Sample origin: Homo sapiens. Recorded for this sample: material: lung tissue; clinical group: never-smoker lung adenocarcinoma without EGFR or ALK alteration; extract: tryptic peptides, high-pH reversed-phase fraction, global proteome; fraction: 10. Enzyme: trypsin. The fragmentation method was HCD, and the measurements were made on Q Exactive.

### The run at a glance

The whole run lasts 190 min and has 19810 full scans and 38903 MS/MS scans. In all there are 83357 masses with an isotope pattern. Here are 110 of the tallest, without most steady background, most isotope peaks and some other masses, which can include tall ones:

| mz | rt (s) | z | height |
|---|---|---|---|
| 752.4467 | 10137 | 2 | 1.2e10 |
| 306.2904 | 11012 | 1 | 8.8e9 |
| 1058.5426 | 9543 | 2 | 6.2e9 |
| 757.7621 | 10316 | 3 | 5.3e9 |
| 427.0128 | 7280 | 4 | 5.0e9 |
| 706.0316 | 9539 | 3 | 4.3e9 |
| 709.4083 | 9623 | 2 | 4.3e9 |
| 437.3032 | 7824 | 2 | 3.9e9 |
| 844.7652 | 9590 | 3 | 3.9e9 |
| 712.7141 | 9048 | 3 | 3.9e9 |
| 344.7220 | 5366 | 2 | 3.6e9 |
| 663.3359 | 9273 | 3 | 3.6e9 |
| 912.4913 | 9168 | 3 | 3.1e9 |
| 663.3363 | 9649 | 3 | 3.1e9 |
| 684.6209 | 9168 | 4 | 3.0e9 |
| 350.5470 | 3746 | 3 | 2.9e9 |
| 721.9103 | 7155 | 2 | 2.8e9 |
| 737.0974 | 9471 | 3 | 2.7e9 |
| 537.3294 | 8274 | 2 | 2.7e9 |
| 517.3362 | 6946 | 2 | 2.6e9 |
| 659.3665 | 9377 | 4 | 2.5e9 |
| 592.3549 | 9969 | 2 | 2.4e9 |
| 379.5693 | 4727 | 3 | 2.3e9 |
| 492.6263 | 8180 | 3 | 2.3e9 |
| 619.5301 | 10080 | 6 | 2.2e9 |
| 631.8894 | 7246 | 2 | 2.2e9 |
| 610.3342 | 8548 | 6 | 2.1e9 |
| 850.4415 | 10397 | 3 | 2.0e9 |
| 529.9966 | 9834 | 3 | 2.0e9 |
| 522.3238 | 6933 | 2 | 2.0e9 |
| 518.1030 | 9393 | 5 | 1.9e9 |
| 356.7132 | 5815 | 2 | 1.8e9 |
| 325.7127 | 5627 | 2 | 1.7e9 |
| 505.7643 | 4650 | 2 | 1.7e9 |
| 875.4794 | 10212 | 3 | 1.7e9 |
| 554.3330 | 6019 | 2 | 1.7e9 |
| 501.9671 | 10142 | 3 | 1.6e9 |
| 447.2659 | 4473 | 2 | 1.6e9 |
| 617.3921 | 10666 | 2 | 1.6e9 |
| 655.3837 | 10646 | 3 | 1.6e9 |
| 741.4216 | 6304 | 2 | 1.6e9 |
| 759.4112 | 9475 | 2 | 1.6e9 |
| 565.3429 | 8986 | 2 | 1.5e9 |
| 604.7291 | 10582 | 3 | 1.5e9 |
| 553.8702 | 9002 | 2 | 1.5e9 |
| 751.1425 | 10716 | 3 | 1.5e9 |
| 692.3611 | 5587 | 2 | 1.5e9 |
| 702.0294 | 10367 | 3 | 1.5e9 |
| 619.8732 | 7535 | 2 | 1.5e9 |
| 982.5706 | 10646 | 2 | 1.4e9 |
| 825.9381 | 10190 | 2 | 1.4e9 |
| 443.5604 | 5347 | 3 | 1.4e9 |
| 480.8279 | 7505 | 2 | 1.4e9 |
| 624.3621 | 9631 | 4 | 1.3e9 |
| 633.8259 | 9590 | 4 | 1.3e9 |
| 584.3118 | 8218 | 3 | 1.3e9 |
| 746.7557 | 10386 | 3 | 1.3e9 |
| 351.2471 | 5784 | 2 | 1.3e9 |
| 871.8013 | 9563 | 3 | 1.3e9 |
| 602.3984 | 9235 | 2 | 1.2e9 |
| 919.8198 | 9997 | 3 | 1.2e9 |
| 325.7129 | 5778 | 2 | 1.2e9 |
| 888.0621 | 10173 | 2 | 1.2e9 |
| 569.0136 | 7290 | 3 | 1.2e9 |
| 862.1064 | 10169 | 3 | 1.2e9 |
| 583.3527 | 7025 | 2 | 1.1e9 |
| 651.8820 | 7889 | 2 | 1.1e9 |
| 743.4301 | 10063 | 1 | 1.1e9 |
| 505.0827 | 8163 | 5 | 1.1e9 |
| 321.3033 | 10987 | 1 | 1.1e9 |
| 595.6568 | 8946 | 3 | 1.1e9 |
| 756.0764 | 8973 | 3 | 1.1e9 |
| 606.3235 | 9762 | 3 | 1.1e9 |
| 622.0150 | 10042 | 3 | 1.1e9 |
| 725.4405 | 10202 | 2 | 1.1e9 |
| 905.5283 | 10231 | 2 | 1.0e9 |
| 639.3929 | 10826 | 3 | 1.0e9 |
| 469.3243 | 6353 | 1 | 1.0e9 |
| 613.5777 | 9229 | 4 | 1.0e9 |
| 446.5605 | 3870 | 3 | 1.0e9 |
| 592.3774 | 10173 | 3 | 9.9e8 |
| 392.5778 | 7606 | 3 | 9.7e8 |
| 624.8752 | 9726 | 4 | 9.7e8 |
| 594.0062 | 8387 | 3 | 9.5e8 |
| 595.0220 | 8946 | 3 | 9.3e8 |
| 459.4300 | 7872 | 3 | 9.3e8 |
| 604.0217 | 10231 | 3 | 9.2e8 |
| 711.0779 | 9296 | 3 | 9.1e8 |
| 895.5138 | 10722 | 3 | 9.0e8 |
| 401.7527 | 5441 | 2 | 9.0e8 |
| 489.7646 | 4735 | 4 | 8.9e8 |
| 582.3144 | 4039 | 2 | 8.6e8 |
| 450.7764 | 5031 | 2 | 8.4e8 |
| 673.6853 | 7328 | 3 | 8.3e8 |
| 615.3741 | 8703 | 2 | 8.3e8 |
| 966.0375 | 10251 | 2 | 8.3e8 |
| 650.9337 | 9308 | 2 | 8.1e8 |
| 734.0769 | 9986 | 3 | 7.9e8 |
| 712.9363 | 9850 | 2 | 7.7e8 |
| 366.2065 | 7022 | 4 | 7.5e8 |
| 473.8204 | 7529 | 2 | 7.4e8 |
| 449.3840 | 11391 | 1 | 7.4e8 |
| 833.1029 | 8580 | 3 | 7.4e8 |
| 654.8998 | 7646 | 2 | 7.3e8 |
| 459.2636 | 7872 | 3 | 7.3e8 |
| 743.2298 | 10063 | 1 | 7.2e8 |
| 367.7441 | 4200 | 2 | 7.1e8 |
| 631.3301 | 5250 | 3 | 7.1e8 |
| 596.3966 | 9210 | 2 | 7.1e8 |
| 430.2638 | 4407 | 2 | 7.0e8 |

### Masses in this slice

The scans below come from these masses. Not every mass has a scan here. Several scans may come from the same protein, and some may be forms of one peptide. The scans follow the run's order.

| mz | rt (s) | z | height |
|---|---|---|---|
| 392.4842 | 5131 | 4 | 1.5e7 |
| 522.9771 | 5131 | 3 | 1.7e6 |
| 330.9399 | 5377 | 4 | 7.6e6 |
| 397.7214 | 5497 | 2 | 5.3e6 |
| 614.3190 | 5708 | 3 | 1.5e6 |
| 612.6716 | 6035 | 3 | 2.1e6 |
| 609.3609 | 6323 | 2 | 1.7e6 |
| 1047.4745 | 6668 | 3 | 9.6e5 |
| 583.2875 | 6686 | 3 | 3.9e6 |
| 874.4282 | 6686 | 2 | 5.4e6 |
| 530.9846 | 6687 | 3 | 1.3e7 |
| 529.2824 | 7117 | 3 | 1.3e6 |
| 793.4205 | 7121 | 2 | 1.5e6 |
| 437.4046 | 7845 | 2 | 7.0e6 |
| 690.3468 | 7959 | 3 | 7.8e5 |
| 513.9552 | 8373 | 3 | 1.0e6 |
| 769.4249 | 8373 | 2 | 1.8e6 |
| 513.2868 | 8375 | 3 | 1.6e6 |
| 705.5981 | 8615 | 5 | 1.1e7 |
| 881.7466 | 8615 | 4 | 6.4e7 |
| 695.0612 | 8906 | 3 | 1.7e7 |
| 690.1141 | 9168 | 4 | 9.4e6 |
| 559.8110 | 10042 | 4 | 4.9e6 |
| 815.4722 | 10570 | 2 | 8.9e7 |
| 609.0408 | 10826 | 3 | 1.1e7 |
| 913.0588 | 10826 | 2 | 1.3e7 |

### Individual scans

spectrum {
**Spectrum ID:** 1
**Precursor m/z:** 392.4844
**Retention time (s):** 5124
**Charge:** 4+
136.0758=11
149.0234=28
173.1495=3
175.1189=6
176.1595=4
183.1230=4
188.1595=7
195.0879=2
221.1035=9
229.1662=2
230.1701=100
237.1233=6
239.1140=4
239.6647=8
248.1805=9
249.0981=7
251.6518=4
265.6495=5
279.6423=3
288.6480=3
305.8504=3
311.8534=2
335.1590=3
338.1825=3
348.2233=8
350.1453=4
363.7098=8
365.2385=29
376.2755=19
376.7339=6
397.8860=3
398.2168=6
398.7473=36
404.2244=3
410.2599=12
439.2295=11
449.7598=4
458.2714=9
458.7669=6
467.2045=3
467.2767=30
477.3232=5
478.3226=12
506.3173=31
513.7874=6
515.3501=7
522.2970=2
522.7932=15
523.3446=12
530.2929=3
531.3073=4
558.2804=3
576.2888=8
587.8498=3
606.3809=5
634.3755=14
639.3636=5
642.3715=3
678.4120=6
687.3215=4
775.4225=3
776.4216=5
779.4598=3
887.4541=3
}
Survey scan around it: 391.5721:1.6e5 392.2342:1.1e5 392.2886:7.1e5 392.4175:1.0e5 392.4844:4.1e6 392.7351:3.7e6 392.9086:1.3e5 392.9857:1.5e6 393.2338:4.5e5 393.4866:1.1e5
Interpreted peaks:
136.0758	immonium Y
221.1035	internal HT-H2O
230.1701	intact tag
239.1140	internal HT
311.8534	y5^3
348.2233	y3^2
365.2385	a1
376.2755	y1
397.8860	b7^3
398.7473	y4^2
458.2714	y5-H2O^2
458.7669	y5-NH3^2
467.2767	y5^2
478.3226	a2
506.3173	b2
515.3501	y2-NH3
522.2970	y6-H2O^2
522.7932	y6-NH3^2
531.3073	y6^2
558.2804	internal HTYR
587.8498	y7^2
606.3809	a3
634.3755	b3
678.4120	y3-NH3
779.4598	y4-NH3
Possible peptides:
1) (tmt)-YIQHTYRK(tmt): very high

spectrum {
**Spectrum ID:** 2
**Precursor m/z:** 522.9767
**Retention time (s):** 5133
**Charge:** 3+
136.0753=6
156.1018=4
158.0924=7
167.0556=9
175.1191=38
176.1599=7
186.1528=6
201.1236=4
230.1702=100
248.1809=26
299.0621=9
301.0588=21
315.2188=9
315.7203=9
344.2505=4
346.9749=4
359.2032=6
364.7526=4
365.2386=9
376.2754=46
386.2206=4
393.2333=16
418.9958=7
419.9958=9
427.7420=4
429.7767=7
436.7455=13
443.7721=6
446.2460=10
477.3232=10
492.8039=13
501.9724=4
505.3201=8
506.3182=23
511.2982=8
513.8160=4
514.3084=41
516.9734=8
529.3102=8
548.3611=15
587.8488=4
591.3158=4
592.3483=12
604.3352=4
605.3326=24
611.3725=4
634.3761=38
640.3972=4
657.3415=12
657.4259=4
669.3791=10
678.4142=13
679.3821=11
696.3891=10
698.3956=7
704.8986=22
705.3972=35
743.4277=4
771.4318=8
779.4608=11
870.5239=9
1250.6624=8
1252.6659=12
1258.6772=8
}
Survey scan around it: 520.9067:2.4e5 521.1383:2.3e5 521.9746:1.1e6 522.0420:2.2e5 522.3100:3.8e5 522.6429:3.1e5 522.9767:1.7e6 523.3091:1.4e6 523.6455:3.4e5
The same neutral mass as scan 1, at another charge and at about the same time. The peaks in common include that scan's b2, b3, y1 and y7^2.
Interpreted peaks:
136.0753	immonium Y
230.1702	intact tag
365.2386	a1
376.2754	y1
386.2206	b4^2
393.2333	b1
427.7420	b5-H2O^2
436.7455	b5^2
506.3182	b2
516.9734	precursor-H2O^3
587.8488	y7^2
634.3761	b3
678.4142	y3-NH3
771.4318	b4
779.4608	y4-NH3
Possible peptides:
1) (tmt)-YIQHTYRK(tmt): very high

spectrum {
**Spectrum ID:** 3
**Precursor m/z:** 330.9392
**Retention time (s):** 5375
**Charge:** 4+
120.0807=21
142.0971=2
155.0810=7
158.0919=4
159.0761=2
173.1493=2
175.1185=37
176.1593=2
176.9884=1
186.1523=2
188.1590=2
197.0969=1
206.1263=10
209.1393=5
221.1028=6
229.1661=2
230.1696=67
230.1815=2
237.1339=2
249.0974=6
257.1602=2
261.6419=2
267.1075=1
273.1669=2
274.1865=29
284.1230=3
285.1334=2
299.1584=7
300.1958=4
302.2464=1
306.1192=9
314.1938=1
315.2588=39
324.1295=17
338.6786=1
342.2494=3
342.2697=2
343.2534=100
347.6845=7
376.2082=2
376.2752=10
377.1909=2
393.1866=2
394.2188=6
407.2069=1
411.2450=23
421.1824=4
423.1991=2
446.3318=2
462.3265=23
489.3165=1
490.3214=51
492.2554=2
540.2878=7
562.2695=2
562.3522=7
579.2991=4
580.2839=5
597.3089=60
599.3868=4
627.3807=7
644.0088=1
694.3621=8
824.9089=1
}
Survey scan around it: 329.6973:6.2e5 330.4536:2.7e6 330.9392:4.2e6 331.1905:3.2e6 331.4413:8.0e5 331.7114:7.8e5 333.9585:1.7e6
Interpreted peaks:
120.0807	immonium F
155.0810	internal PG
158.0919	y1-NH3
175.1185	y1
206.1263	y3^2
209.1393	internal HV-CO
230.1696	intact tag
237.1339	internal HV
249.0974	internal EH-H2O
257.1602	y2-NH3
261.6419	y4-H2O^2
267.1075	internal EH
274.1865	y2
284.1230	internal PGE
285.1334	internal FH
299.1584	y5^2
306.1192	internal GEH-H2O
314.1938	b3^2
315.2588	a1
324.1295	internal GEH
338.6786	y6-H2O^2
343.2534	b1
347.6845	y6^2
394.2188	y3-NH3
407.2069	y7-H2O^2
411.2450	y3
421.1824	internal HPGE
423.1991	internal GEHV
462.3265	a2
490.3214	b2
540.2878	y4
579.2991	y5-H2O
580.2839	y5-NH3
597.3089	y5
599.3868	a3
627.3807	b3
694.3621	y6
Possible peptides:
1) (tmt)-LFHPGEHVR: very high

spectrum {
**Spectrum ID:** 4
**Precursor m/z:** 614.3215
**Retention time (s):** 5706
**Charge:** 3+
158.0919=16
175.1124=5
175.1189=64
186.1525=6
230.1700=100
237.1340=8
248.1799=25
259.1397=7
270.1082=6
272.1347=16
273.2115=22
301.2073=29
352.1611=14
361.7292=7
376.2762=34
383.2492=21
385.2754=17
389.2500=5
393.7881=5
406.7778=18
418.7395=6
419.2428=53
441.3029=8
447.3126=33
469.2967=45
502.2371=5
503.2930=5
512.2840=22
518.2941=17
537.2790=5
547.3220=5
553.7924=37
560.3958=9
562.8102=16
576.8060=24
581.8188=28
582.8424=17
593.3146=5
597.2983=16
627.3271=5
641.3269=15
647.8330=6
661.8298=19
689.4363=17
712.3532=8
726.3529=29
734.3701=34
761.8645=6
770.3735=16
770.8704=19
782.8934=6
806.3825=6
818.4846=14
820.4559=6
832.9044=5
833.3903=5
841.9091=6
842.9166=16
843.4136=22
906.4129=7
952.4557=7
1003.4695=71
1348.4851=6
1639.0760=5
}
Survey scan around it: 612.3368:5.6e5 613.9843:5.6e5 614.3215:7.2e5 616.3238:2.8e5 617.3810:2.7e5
Interpreted peaks:
158.0919	y1-NH3
175.1189	y1
230.1700	intact tag
259.1397	y2-NH3
270.1082	internal DPG
272.1347	internal RD
273.2115	a1
301.2073	b1
361.7292	b5^2
389.2500	y3
419.2428	b6^2
441.3029	a3
469.2967	b3
502.2371	y9^2
518.2941	y4
537.2790	internal PAPRD
553.7924	b9^2
661.8298	b11^2
726.3529	b12^2
734.3701	y6
761.8645	y14-NH3^2
770.3735	y14^2
770.8704	y14^2+i
782.8934	b13^2
820.4559	b6-NH3
906.4129	y8
1003.4695	y9
Possible peptides:
1) (tmt)-APAPRDPGDSEELTR at M+1: very high

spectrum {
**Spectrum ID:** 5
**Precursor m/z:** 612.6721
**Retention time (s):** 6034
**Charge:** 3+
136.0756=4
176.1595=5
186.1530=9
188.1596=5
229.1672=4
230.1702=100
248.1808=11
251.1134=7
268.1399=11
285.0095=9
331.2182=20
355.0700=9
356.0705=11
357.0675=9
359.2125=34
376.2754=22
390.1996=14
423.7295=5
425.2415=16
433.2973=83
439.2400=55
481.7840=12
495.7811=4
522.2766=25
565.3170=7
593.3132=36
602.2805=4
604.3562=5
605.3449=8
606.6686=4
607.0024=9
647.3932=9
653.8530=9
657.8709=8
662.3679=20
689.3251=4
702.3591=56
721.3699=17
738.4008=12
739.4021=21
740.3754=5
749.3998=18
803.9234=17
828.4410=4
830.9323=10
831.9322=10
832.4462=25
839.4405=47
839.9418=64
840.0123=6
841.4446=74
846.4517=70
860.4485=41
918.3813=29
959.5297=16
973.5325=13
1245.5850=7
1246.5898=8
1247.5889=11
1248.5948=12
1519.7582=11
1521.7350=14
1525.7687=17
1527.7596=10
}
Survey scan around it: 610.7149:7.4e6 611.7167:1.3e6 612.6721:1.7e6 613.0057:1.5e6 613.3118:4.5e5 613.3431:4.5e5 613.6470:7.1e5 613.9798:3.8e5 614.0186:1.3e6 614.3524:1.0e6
Interpreted peaks:
136.0756	immonium Y
230.1702	intact tag
331.2182	a1
359.2125	b1
376.2754	y1
423.7295	y7^2
433.2973	y2
439.2400	b5^2
495.7811	b6^2
522.2766	b2
565.3170	a3
593.3132	b3
605.3449	y4
606.6686	precursor-H2O^3
607.0024	precursor-NH3^3
657.8709	y11^2
662.3679	y5
702.3591	b11^2
721.3699	b4
739.4021	y12^2
749.3998	y6
828.4410	y7-H2O
846.4517	y7
860.4485	b5-NH3
959.5297	y8
973.5325	b6-NH3
Possible peptides:
1) (tmt)-EYAQRIPSGGDGK(tmt): very high

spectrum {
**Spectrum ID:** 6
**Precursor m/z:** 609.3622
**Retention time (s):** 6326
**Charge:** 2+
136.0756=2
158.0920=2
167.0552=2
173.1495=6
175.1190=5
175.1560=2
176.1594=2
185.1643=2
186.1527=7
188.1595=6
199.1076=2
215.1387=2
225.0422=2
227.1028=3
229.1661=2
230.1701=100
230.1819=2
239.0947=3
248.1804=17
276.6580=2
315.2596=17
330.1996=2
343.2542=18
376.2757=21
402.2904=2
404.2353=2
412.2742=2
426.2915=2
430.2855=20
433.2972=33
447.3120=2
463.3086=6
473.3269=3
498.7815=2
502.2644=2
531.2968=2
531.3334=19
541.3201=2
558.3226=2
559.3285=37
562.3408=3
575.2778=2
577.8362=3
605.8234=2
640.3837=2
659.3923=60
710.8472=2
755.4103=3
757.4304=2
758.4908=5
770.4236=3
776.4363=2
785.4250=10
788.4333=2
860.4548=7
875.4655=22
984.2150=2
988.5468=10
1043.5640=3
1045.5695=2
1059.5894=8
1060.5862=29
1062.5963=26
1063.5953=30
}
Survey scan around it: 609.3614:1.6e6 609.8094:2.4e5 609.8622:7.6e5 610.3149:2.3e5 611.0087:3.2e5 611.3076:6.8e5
Interpreted peaks:
199.1076	internal EP-CO
227.1028	internal EP
230.1701	intact tag
315.2596	a1
330.1996	y4^2
343.2542	b1
376.2757	y1
402.2904	a2
412.2742	b2-H2O
430.2855	b2
433.2972	y2
531.3334	a3
541.3201	b3-H2O
559.3285	b3
562.3408	y3
659.3923	y4
757.4304	a5
770.4236	y5-H2O
785.4250	b5
788.4333	y5
875.4655	y6
Possible peptides:
1) (tmt)-LSEPEGK(tmt): very high

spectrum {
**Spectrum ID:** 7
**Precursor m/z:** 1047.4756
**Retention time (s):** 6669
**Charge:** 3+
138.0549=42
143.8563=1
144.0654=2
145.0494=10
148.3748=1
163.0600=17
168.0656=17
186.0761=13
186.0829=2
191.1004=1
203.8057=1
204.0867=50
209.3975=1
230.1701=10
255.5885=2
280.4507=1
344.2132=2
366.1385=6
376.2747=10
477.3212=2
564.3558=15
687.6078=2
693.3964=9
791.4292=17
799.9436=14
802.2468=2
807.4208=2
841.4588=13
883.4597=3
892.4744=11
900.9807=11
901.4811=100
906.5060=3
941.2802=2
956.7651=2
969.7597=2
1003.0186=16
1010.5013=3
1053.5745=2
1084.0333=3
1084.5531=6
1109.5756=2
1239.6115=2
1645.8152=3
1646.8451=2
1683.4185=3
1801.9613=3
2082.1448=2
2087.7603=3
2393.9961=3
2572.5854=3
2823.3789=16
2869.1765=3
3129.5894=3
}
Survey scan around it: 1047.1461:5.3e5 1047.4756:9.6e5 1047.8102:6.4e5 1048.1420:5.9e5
Interpreted peaks:
138.0549	ox HexNAc fragment
144.0654	ox HexNAc fragment
168.0656	ox HexNAc-2H2O
186.0761	ox HexNAc-H2O
204.0867	ox HexNAc
230.1701	intact tag
344.2132	b1
366.1385	ox HexHexNAc
376.2747	y1
477.3212	y2
564.3558	y3
693.3964	y4
799.9436	Y0^2
807.4208	b5
901.4811	Y1^2
1003.0186	Y2^2
1053.5745	y7
1801.9613	Y1
Possible peptides:
1) (tmt)-N(HexNAc2Hex7)TTFNVESTK(tmt) at M+1: high

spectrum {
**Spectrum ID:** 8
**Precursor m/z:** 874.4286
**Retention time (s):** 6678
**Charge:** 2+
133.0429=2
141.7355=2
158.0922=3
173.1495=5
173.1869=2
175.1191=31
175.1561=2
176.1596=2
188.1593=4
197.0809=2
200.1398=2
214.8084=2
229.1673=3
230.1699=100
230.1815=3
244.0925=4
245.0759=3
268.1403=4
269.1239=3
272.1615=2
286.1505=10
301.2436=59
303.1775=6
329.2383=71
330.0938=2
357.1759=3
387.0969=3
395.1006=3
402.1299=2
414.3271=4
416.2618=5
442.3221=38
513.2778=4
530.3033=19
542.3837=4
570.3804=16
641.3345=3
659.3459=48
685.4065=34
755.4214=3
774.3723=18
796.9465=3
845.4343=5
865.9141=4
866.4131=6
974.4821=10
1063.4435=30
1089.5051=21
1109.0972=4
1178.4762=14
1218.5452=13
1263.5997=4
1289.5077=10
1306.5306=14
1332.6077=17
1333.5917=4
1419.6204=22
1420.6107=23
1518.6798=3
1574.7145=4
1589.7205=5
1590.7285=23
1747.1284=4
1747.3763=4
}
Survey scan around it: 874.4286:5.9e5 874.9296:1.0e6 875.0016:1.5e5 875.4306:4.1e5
Interpreted peaks:
133.0429	immonium C(cam)
158.0922	y1-NH3
175.1191	y1
230.1699	intact tag
244.0925	internal QD
245.0759	internal ED
286.1505	y2-NH3
301.2436	a1
303.1775	y2
329.2383	b1
357.1759	internal IQD
414.3271	a2
416.2618	y3
442.3221	b2
513.2778	y4-NH3
530.3033	y4
542.3837	a3
570.3804	b3
641.3345	y5-H2O
659.3459	y5
685.4065	b4
774.3723	y6
845.4343	b5
865.9141	precursor-NH3^2
866.4131	precursor-NH3^2+i
974.4821	b6
1063.4435	y8
1089.5051	b7
1178.4762	y9
1218.5452	b8
1289.5077	y10-NH3
1306.5306	y10
1419.6204	y11
Possible peptides:
1) (tmt)-VIQDC(cam)EDENIQR: very high

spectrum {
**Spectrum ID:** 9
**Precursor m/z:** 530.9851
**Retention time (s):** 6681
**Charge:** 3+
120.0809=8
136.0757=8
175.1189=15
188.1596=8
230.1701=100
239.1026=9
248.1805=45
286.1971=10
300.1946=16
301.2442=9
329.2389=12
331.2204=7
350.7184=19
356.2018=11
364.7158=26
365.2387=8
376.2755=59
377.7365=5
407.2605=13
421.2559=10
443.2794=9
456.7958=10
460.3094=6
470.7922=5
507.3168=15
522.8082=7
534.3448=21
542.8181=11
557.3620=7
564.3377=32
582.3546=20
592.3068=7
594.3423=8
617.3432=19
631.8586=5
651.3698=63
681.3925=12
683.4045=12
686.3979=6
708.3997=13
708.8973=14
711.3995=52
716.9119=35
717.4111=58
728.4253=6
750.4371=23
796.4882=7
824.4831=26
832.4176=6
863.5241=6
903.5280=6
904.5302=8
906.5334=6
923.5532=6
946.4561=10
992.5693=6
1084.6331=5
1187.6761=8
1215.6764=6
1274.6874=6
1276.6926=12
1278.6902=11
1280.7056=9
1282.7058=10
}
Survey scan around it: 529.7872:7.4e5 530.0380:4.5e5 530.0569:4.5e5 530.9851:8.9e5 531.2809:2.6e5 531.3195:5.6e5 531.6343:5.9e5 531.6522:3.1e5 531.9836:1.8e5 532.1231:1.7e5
Interpreted peaks:
230.1701	intact tag
300.1946	b3^2
301.2442	a1
329.2389	b1
356.2018	b4-NH3^2
364.7158	b4^2
376.2755	y1
421.2559	b5^2
443.2794	b2
470.7922	b6^2
507.3168	y2
542.8181	b8^2
564.3377	y3
582.3546	b3-NH3
631.8586	y9^2
651.3698	y4
711.3995	b4-NH3
728.4253	b4
750.4371	y5
824.4831	b5-NH3
863.5241	y6
923.5532	b6-NH3
992.5693	y7
1084.6331	b8
1187.6761	a9
1215.6764	b9
Possible peptides:
1) (tmt)-VNREIVSGMK(tmt): very high

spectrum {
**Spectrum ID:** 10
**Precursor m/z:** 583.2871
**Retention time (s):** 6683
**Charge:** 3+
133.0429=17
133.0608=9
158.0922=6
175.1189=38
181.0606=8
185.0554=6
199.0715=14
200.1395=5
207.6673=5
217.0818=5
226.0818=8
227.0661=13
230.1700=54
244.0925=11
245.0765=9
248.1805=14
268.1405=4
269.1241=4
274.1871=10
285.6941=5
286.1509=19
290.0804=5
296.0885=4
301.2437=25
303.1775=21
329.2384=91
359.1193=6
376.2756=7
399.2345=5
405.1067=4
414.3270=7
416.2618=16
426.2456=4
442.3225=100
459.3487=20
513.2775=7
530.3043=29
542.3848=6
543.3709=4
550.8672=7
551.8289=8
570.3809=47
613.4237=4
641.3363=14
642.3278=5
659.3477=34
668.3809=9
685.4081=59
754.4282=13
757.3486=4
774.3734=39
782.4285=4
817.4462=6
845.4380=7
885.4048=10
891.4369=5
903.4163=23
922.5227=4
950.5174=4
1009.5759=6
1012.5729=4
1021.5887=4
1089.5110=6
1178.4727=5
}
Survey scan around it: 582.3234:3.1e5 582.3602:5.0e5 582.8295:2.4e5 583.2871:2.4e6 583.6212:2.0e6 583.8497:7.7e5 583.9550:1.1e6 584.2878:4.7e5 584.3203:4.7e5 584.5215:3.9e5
The same neutral mass as scan 8, at another charge and at about the same time. The peaks in common include scan 8's b7, y1, y2, y3, y4, y5, y6 and y9.
Interpreted peaks:
133.0429	immonium C(cam)
158.0922	y1-NH3
175.1189	y1
217.0818	internal ED-CO
227.0661	internal ED-H2O
230.1700	intact tag
244.0925	internal QD
245.0765	internal ED
286.1509	y2-NH3
290.0804	internal C(cam)E
301.2437	a1
303.1775	y2
329.2384	b1
359.1193	internal DEN
399.2345	y3-NH3
405.1067	internal DC(cam)E
414.3270	a2
416.2618	y3
442.3225	b2
513.2775	y4-NH3
530.3043	y4
542.3848	a3
570.3809	b3
641.3363	y5-H2O
659.3477	y5
668.3809	b4-NH3
685.4081	b4
757.3486	y6-NH3
774.3734	y6
817.4462	a5
845.4380	b5
885.4048	y7-H2O
903.4163	y7
1089.5110	b7
1178.4727	y9
Possible peptides:
1) (tmt)-VIQDC(cam)EDENIQR: very high

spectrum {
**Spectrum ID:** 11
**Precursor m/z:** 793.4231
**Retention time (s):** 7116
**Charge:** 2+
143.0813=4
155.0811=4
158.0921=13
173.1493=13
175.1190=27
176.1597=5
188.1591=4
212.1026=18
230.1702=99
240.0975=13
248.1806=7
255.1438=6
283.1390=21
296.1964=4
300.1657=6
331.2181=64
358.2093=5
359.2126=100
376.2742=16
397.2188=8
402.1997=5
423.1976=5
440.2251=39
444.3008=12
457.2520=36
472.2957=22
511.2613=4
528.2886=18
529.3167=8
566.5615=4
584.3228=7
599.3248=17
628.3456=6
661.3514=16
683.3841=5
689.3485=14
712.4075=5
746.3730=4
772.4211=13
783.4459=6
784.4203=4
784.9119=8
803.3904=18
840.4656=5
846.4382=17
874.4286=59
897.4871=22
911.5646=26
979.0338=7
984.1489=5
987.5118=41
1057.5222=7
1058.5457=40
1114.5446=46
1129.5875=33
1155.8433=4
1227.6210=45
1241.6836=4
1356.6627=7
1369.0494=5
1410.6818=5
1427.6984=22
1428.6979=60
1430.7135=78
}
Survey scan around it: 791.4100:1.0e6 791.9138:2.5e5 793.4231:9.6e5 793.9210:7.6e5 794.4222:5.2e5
Interpreted peaks:
143.0813	internal AA
155.0811	internal PG
158.0921	y1-NH3
175.1190	y1
212.1026	internal PGG
230.1702	intact tag
283.1390	internal APGG
300.1657	y7^2
331.2181	a1
359.2126	b1
440.2251	y5-NH3
444.3008	a2
457.2520	y5
472.2957	b2
511.2613	y6-NH3
528.2886	y6
529.3167	b3
599.3248	y7
661.3514	a4
689.3485	b4
712.4075	y8
746.3730	b5
783.4459	y9
784.4203	precursor-H2O^2
784.9119	precursor-NH3^2
803.3904	b6
840.4656	y10
846.4382	a7
874.4286	b7
897.4871	y11
987.5118	b8
1057.5222	y12
1058.5457	b9
1114.5446	y13
1129.5875	b10
1227.6210	y14
Possible peptides:
1) (tmt)-ELGC(cam)GGALAAPGGAR: very high

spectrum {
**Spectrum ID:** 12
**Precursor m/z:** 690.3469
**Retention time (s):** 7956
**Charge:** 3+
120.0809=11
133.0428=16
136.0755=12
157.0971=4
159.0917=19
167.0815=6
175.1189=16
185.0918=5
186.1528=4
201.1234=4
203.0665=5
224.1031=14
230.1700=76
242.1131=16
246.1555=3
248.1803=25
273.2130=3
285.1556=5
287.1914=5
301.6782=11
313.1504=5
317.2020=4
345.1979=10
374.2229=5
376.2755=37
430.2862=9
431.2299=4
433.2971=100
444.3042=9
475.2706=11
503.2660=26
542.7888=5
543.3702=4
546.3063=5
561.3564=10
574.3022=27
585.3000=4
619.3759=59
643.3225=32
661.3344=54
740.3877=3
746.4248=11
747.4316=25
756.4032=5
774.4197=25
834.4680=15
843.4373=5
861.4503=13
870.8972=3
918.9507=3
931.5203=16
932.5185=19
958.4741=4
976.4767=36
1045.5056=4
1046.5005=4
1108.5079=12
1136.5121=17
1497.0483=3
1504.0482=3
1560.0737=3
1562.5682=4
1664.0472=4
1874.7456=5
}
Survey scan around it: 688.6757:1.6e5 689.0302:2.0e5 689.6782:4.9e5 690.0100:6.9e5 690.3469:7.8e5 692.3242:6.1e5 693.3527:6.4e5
Interpreted peaks:
133.0428	immonium C(cam)
157.0971	internal PS-CO
159.0917	immonium W
167.0815	internal PS-H2O
185.0918	internal PS
201.1234	internal SL
203.0665	internal SD
224.1031	internal PSG-H2O
230.1700	intact tag
242.1131	internal PSG
287.1914	b1
301.6782	y3-NH3^2
313.1504	internal PSGA
374.2229	b2
376.2755	y1
433.2971	y2
475.2706	a3
503.2660	b3
546.3063	a4
574.3022	b4
619.3759	y3
643.3225	b5-H2O
661.3344	b5
746.4248	a6
747.4316	y5
756.4032	b6-H2O
774.4197	b6
834.4680	y6
843.4373	b7-H2O
861.4503	b7
931.5203	y7
932.5185	y7+i
958.4741	b8-H2O
976.4767	b8
1108.5079	a9
1136.5121	b9
Possible peptides:
1) (tmt)-GSEASLSDC(cam)PSGAWGK(tmt) at M+2: very high

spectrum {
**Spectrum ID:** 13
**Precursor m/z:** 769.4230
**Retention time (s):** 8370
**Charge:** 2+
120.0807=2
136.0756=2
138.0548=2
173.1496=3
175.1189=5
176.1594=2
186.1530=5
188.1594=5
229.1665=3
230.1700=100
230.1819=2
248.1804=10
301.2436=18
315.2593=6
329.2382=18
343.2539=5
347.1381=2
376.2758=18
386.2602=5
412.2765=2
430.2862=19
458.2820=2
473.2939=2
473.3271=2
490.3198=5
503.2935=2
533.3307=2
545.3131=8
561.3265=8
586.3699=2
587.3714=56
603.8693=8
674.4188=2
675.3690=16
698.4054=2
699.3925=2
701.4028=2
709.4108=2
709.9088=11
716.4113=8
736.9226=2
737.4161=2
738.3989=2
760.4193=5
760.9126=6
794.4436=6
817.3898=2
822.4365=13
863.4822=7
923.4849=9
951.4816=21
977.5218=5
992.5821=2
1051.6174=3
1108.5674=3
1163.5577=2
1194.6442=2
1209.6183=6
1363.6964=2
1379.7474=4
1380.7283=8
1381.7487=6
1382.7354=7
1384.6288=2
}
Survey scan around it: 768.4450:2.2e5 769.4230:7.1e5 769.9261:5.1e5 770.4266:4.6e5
Interpreted peaks:
120.0807	immonium F
230.1700	intact tag
301.2436	a1
329.2382	b1
347.1381	internal TMN
376.2758	y1
412.2765	b2-H2O
430.2862	b2
473.2939	y2-NH3
490.3198	y2
533.3307	a3
561.3265	b3
587.3714	y3
675.3690	b4
698.4054	y4-H2O
699.3925	y4-NH3
716.4113	y4
760.4193	precursor-H2O^2
760.9126	precursor-NH3^2
794.4436	a5
822.4365	b5
863.4822	y5
923.4849	a6
951.4816	b6
977.5218	y6
1108.5674	y7
1209.6183	y8
Possible peptides:
1) (tmt)-VTMNFEPNK(tmt): very high

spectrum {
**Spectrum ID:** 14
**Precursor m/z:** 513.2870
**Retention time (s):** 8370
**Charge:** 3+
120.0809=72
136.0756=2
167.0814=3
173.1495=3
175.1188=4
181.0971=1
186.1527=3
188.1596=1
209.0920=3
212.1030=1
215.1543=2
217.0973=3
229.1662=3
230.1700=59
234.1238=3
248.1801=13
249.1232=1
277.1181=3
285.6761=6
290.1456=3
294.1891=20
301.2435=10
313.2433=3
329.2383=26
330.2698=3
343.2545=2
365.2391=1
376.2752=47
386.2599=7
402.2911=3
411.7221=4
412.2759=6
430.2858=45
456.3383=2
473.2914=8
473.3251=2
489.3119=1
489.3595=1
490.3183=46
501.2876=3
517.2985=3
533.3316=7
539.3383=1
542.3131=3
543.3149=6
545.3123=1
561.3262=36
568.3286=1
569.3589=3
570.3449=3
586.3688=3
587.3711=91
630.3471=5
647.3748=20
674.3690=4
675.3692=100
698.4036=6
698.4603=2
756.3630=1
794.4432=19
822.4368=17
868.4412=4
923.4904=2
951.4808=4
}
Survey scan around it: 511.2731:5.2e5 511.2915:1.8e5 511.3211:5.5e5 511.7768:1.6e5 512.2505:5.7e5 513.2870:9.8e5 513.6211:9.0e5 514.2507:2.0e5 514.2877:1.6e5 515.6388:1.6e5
Same neutral mass as scan 13, at another charge and at about the same time. The peaks in common include scan 13's b2, b3, b4, b5, b6, y1, y2 and y3.
Interpreted peaks:
120.0809	immonium F
212.1030	internal PN
230.1700	intact tag
249.1232	internal FE-CO
277.1181	internal FE
285.6761	y3-NH3^2
294.1891	y3^2
301.2435	a1
329.2383	b1
376.2752	y1
402.2911	a2
412.2759	b2-H2O
430.2858	b2
473.2914	y2-NH3
490.3183	y2
533.3316	a3
543.3149	b3-H2O
561.3262	b3
569.3589	y3-H2O
570.3449	y3-NH3
587.3711	y3
647.3748	a4
675.3692	b4
698.4036	y4-H2O
794.4432	a5
822.4368	b5
923.4904	a6
951.4808	b6
Possible peptides:
1) (tmt)-VTMNFEPNK(tmt): very high

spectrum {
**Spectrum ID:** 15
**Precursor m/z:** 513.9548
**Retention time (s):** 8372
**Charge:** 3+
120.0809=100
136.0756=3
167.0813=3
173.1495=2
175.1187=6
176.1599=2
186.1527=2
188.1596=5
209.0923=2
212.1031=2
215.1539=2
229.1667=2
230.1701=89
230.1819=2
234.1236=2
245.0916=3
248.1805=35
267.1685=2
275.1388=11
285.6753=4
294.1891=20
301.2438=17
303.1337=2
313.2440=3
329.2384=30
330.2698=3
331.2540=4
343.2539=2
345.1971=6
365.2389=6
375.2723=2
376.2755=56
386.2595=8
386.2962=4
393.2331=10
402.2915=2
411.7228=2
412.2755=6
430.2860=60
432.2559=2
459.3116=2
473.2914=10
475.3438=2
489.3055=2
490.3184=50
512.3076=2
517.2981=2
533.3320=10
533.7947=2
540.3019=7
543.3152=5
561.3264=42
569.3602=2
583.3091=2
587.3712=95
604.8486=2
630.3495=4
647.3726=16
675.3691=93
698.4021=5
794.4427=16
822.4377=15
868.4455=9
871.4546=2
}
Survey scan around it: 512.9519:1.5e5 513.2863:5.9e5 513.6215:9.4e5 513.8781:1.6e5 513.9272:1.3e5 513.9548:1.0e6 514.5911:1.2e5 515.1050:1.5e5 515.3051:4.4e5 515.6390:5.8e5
Interpreted peaks:
120.0809	immonium F
212.1031	internal PN
230.1701	intact tag
285.6753	y3-NH3^2
294.1891	y3^2
301.2438	a1
329.2384	b1
376.2755	y1
402.2915	a2
412.2755	b2-H2O
430.2860	b2
473.2914	y2-NH3
490.3184	y2
533.3320	a3
543.3152	b3-H2O
561.3264	b3
569.3602	y3-H2O
587.3712	y3
647.3726	a4
675.3691	b4
698.4021	y4-H2O
794.4427	a5
822.4377	b5
Possible peptides:
1) (tmt)-VTMNFEPNK(tmt) at M+2: very high

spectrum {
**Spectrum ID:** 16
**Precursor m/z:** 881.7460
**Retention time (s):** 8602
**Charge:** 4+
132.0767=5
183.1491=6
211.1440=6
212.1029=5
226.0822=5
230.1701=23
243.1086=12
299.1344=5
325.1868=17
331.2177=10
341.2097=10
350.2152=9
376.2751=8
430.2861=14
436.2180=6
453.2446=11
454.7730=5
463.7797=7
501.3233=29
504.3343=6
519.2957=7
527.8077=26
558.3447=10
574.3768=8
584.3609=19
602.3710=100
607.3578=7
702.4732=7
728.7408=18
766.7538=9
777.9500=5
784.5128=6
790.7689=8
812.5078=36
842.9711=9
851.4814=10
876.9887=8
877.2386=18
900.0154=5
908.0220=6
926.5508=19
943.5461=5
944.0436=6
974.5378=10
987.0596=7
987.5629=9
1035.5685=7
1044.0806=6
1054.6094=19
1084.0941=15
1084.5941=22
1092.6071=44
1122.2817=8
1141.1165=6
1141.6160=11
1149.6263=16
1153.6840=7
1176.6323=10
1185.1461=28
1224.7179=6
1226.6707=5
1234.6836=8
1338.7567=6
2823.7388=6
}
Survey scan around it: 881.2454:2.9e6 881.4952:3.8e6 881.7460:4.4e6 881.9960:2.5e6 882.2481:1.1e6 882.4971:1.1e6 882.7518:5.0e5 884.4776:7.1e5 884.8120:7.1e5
Interpreted peaks:
183.1491	internal PL-CO
211.1440	internal PL
212.1029	internal NP
230.1701	intact tag
243.1086	internal NQ
299.1344	internal PNS
325.1868	internal PLN
331.2177	b1
376.2751	y1
430.2861	b2
453.2446	internal PLNQ
501.3233	b3
504.3343	y2
574.3768	a4
584.3609	b4-H2O
602.3710	b4
607.3578	y8^2
702.4732	y4
728.7408	y18^3
766.7538	y19^3
777.9500	y12^2
784.5128	a6
812.5078	b6
842.9711	y13-NH3^2
851.4814	y13^2
876.9887	precursor-NH3^4
877.2386	precursor-NH3^4+i
908.0220	y14^2
926.5508	b7
943.5461	y15^2
944.0436	y15^2+i
987.0596	y16^2
987.5629	y16^2+i
1035.5685	y17-NH3^2
1044.0806	y17^2
1054.6094	b8
1084.0941	y18-NH3^2
1084.5941	y18-NH3^2+i
1092.6071	y18^2
1141.1165	y19-NH3^2
1141.6160	y19-NH3^2+i
1149.6263	y19^2
1153.6840	b9
1176.6323	y20-NH3^2
1185.1461	y20^2
1224.7179	b10
1234.6836	y21^2
1338.7567	b11
Possible peptides:
1) (tmt)-TVATPLNQVANPNSAIFGGARPREEVVQK(tmt) at M+2: very high

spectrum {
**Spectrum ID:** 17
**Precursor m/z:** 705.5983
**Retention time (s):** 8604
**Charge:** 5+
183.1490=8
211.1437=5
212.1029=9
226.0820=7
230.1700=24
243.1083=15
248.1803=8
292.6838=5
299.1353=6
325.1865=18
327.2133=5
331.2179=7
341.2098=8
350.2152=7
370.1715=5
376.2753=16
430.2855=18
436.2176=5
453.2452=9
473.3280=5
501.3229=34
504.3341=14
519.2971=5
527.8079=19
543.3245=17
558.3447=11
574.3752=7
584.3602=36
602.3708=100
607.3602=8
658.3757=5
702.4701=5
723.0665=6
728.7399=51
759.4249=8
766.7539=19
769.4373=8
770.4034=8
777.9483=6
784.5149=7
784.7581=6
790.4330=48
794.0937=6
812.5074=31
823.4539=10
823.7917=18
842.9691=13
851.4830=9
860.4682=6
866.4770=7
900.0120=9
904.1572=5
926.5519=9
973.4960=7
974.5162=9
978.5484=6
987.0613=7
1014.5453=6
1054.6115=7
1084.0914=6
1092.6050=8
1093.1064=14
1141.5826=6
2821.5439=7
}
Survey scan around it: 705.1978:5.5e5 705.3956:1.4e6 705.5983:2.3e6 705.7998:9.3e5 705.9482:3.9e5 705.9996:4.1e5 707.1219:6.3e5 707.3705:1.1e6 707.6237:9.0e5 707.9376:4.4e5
Interpreted peaks:
183.1490	internal PL-CO
211.1437	internal PL
212.1029	internal NP
230.1700	intact tag
243.1083	internal NQ
299.1353	internal PNS
325.1865	internal PLN
331.2179	b1
370.1715	internal PNSA
376.2753	y1
430.2855	b2
453.2452	internal PLNQ
473.3280	a3
501.3229	b3
504.3341	y2
574.3752	a4
584.3602	b4-H2O
602.3708	b4
607.3602	y8^2
658.3757	y16^3
702.4701	y4
728.7399	y18^3
766.7539	y19^3
769.4373	y12-NH3^2
777.9483	y12^2
784.5149	a6
790.4330	y20^3
812.5074	b6
823.4539	y21^3
823.7917	y21^3+i
842.9691	y13-NH3^2
851.4830	y13^2
904.1572	y23^3
926.5519	b7
978.5484	y16-NH3^2
987.0613	y16^2
1054.6115	b8
1084.0914	y18-NH3^2
1092.6050	y18^2
1093.1064	y18^2+i
Possible peptides:
1) (tmt)-TVATPLNQVANPNSAIFGGARPREEVVQK(tmt) at M+2: high
2) (tmt)-TVATPLNQVANPN(deam)SAIFGGARPREEVVQK(tmt) at M+1: very low
A deamidated peptide is hard to tell from a heavier isotope of the unmodified one.

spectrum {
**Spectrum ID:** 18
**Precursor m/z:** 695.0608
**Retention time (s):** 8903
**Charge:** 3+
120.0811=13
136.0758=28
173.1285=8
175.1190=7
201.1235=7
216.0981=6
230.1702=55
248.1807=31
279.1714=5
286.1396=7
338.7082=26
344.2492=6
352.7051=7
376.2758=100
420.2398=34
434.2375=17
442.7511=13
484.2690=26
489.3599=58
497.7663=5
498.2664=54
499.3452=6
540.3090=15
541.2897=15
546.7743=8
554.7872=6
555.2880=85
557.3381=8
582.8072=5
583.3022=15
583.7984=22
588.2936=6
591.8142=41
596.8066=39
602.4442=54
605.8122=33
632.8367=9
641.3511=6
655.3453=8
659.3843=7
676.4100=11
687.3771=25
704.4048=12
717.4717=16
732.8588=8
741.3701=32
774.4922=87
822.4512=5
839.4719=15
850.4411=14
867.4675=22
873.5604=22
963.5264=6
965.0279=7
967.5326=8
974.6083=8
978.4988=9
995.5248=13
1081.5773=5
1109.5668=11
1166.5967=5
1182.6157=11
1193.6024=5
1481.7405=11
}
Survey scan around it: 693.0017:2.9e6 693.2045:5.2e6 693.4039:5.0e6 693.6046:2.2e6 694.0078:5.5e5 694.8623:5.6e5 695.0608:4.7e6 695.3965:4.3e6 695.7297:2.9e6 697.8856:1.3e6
Interpreted peaks:
120.0811	immonium F
136.0758	immonium Y
173.1285	internal TV-CO
201.1235	internal TV
216.0981	internal NT
230.1702	intact tag
279.1714	b3^2
286.1396	internal GDL
352.7051	b4^2
376.2758	y1
434.2375	b5^2
489.3599	y2
498.2664	b6^2
540.3090	b3-NH3
546.7743	b7-NH3^2
555.2880	b7^2
557.3381	b3
596.8066	b8-H2O^2
602.4442	y3
605.8122	b8^2
655.3453	b9^2
676.4100	a4
687.3771	b4-NH3
704.4048	b4
717.4717	y4
732.8588	b11-NH3^2
741.3701	b11^2
774.4922	y5
839.4719	a5
850.4411	b5-NH3
867.4675	b5
873.5604	y6
967.5326	a6
974.6083	y7
978.4988	b6-NH3
995.5248	b6
1081.5773	a7
1109.5668	b7
1481.7405	b11
Possible peptides:
1) (tmt)-RGNFYQNTVGDLLK(tmt): very high

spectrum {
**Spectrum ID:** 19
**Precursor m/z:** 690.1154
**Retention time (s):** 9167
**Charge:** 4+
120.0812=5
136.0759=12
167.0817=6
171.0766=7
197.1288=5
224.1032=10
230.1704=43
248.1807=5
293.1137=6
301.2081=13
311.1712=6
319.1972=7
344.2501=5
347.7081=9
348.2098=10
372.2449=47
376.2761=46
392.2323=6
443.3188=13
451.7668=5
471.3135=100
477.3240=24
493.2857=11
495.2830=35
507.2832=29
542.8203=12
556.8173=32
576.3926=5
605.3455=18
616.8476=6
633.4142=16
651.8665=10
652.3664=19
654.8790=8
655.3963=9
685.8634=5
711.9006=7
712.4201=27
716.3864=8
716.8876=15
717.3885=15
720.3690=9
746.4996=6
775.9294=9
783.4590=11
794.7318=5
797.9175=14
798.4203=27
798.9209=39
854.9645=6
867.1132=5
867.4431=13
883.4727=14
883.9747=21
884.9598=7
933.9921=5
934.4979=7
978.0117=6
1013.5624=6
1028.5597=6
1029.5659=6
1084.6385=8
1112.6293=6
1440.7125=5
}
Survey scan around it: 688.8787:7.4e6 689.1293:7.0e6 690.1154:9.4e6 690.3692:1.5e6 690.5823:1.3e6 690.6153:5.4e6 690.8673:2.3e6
Interpreted peaks: no ion series assigned
Possible peptides: unassigned

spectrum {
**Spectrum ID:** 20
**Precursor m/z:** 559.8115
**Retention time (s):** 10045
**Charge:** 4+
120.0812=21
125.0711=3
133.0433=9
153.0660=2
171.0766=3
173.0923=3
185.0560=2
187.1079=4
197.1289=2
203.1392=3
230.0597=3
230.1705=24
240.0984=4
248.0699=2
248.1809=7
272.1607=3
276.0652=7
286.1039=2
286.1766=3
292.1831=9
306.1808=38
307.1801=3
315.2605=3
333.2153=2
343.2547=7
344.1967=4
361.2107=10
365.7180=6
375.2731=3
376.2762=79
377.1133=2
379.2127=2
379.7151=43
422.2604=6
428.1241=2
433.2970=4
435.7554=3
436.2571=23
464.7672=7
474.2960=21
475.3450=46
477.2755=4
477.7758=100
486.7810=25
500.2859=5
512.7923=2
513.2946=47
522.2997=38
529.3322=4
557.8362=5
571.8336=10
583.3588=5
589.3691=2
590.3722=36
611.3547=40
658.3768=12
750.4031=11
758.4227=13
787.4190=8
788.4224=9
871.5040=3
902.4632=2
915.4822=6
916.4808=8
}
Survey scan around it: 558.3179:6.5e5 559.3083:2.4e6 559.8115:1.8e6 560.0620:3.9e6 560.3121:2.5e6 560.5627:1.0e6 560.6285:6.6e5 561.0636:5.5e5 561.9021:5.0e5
Interpreted peaks:
120.0812	immonium F
133.0433	immonium C(cam)
173.0923	internal TA
230.1705	intact tag
248.0699	internal C(cam)D-CO
272.1607	internal TAV
276.0652	internal C(cam)D
286.1766	internal LTA
306.1808	b3^2
333.2153	a1
361.2107	b1
376.2762	y1
377.1133	internal TC(cam)D
379.7151	b4^2
436.2571	b5^2
474.2960	b2
475.3450	y2
477.7758	b6-H2O^2
486.7810	b6^2
513.2946	b7-H2O^2
522.2997	b7^2
571.8336	b8^2
583.3588	a3
590.3722	y3
611.3547	b3
750.4031	y4
758.4227	b4
871.5040	b5
Possible peptides:
1) (tmt)-MLHFLTAVVGSTC(cam)DVK(tmt): very high

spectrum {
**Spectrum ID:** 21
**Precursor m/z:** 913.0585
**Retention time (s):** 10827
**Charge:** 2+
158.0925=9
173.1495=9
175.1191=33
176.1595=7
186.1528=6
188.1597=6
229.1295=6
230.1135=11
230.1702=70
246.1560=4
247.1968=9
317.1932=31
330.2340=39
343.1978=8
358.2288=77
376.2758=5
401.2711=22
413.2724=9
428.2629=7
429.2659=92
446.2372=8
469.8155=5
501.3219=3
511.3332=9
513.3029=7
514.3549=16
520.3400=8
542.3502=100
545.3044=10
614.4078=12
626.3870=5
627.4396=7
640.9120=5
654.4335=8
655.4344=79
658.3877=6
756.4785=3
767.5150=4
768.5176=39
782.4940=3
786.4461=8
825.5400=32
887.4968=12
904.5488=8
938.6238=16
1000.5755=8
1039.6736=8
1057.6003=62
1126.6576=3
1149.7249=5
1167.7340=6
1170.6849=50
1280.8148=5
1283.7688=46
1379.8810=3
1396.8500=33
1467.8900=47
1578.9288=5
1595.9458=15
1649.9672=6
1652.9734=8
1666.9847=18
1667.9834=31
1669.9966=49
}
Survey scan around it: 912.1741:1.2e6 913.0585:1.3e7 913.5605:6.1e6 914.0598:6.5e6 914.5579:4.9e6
Interpreted peaks:
158.0925	y1-NH3
175.1191	y1
229.1295	y2-NH3
230.1135	internal TQ
230.1702	intact tag
246.1560	y2
317.1932	y3
330.2340	a1
343.1978	internal LTQ
358.2288	b1
401.2711	a2
429.2659	b2
446.2372	y4
514.3549	a3
542.3502	b3
545.3044	y5
627.4396	a4
655.4344	b4
658.3877	y6
768.5176	b5
786.4461	y7
825.5400	b6
887.4968	y8
904.5488	precursor-NH3^2
938.6238	b7
1000.5755	y9
1039.6736	b8
1057.6003	y10
1149.7249	b9-H2O
1167.7340	b9
1170.6849	y11
1280.8148	b10
1283.7688	y12
1379.8810	b11
1396.8500	y13
1467.8900	y14
Possible peptides:
1) (tmt)-QALLLGLTQLVEAAR: very high

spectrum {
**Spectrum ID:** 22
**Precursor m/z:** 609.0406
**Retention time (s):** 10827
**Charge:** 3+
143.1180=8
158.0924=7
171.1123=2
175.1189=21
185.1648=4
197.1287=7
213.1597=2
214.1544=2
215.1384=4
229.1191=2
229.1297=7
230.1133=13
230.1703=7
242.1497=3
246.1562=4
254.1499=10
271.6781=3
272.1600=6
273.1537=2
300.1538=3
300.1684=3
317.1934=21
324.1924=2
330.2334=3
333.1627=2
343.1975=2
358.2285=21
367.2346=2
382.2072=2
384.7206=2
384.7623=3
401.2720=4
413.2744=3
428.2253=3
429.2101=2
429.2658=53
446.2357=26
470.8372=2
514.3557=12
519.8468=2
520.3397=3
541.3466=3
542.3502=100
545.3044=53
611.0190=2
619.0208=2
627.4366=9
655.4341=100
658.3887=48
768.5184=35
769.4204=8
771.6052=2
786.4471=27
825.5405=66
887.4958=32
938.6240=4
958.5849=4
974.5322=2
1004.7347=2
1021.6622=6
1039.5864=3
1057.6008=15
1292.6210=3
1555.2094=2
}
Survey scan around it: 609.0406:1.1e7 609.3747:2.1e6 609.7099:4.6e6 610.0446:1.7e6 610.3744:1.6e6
The same neutral mass as scan 21, in a different charge state and at about the same time. Recurring here: that scan's y2, y3, y4, y5, y6, y7, y8 and y10.
Interpreted peaks:
143.1180	internal LG-CO
158.0924	y1-NH3
171.1123	internal LG
175.1189	y1
185.1648	internal LV-CO
197.1287	internal LT-H2O
213.1597	internal LV
214.1544	internal QL-CO
215.1384	internal LT
229.1191	internal VE
229.1297	y2-NH3
230.1133	internal TQ
230.1703	intact tag
242.1497	internal QL
246.1562	y2
254.1499	internal GLT-H2O
272.1600	internal GLT
273.1537	y5^2
300.1538	internal VEA
300.1684	y3-NH3
317.1934	y3
330.2334	a1
343.1975	internal LTQ
358.2285	b1
384.7206	y7-H2O^2
401.2720	a2
428.2253	y4-H2O
429.2101	y4-NH3
429.2658	b2
446.2357	y4
514.3557	a3
542.3502	b3
545.3044	y5
627.4366	a4
655.4341	b4
658.3887	y6
768.5184	b5
769.4204	y7-NH3
786.4471	y7
825.5405	b6
887.4958	y8
938.6240	b7
1021.6622	b8-H2O
1039.5864	y10-H2O
1057.6008	y10
Possible peptides:
1) (tmt)-QALLLGLTQLVEAAR: very high

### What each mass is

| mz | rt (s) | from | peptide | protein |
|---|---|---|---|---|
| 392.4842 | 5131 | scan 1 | (tmt)-YIQHTYRK(tmt) | ARHGDIA |
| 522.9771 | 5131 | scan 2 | (tmt)-YIQHTYRK(tmt) | ARHGDIA |
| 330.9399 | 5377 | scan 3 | (tmt)-LFHPGEHVR | RNASEL |
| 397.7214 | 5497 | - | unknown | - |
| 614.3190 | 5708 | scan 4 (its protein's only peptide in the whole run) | (tmt)-APAPRDPGDSEELTR at M+1 | C1orf198 (rests on one peptide) |
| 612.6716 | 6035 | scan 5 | (tmt)-EYAQRIPSGGDGK(tmt) | ITGA1 |
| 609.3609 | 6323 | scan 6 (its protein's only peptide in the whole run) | (tmt)-LSEPEGK(tmt) | ABCC4 (rests on one peptide) |
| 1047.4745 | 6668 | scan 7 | (tmt)-N(HexNAc2Hex7)TTFNVESTK(tmt) at M+1 | ITGA1 |
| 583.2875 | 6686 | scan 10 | (tmt)-VIQDC(cam)EDENIQR | ITGA1 |
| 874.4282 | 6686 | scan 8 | (tmt)-VIQDC(cam)EDENIQR | ITGA1 |
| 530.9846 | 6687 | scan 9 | (tmt)-VNREIVSGMK(tmt) | ARHGDIA |
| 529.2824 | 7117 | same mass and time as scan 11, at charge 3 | (tmt)-ELGC(cam)GGALAAPGGAR | SSC5D |
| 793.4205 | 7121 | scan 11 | (tmt)-ELGC(cam)GGALAAPGGAR | SSC5D |
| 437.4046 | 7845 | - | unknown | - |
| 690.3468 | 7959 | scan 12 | (tmt)-GSEASLSDC(cam)PSGAWGK(tmt) at M+2 | SSC5D |
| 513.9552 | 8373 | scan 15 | (tmt)-VTMNFEPNK(tmt) at M+2 | ITGA1 |
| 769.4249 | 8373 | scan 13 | (tmt)-VTMNFEPNK(tmt) | ITGA1 |
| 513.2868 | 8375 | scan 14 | (tmt)-VTMNFEPNK(tmt) | ITGA1 |
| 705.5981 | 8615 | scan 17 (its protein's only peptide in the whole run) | (tmt)-TVATPLNQVANPNSAIFGGARPREEVVQK(tmt) at M+2 | EIF4H (rests on one peptide) |
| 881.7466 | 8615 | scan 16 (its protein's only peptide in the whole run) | (tmt)-TVATPLNQVANPNSAIFGGARPREEVVQK(tmt) at M+2 | EIF4H (rests on one peptide) |
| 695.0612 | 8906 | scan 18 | (tmt)-RGNFYQNTVGDLLK(tmt) | RNASEL |
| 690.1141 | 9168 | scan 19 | unknown | - |
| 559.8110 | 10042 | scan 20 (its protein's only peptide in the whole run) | (tmt)-MLHFLTAVVGSTC(cam)DVK(tmt) | ATXN2L (rests on one peptide) |
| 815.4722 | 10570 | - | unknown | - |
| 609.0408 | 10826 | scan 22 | (tmt)-QALLLGLTQLVEAAR | SSC5D |
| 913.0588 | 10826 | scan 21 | (tmt)-QALLLGLTQLVEAAR | SSC5D |

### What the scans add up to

- Scans 1, 2 and 9: 2 peptides of Rho GDP-dissociation inhibitor 1 (ARHGDIA, P52565). These scans cover residues 118-135 of its 204 residues.
- Scans 3 and 18: 2 peptides of 2-5A-dependent ribonuclease (RNASEL, Q05823). These scans cover residues 566-574 and 651-664 of its 741 residues.
- Scans 5, 7, 8, 10, 13, 14 and 15: 4 peptides of Integrin alpha-1 (ITGA1, P56199). These scans cover residues 293-304, 418-427, 616-628 and 672-680 of its 1179 residues.
- Scans 11, 12, 21 and 22: 3 peptides of Soluble scavenger receptor cysteine-rich domain-containing protein SSC5D (SSC5D, A1L4H1). These scans cover residues 238-252, 843-858 and 1519-1533 of its 1573 residues.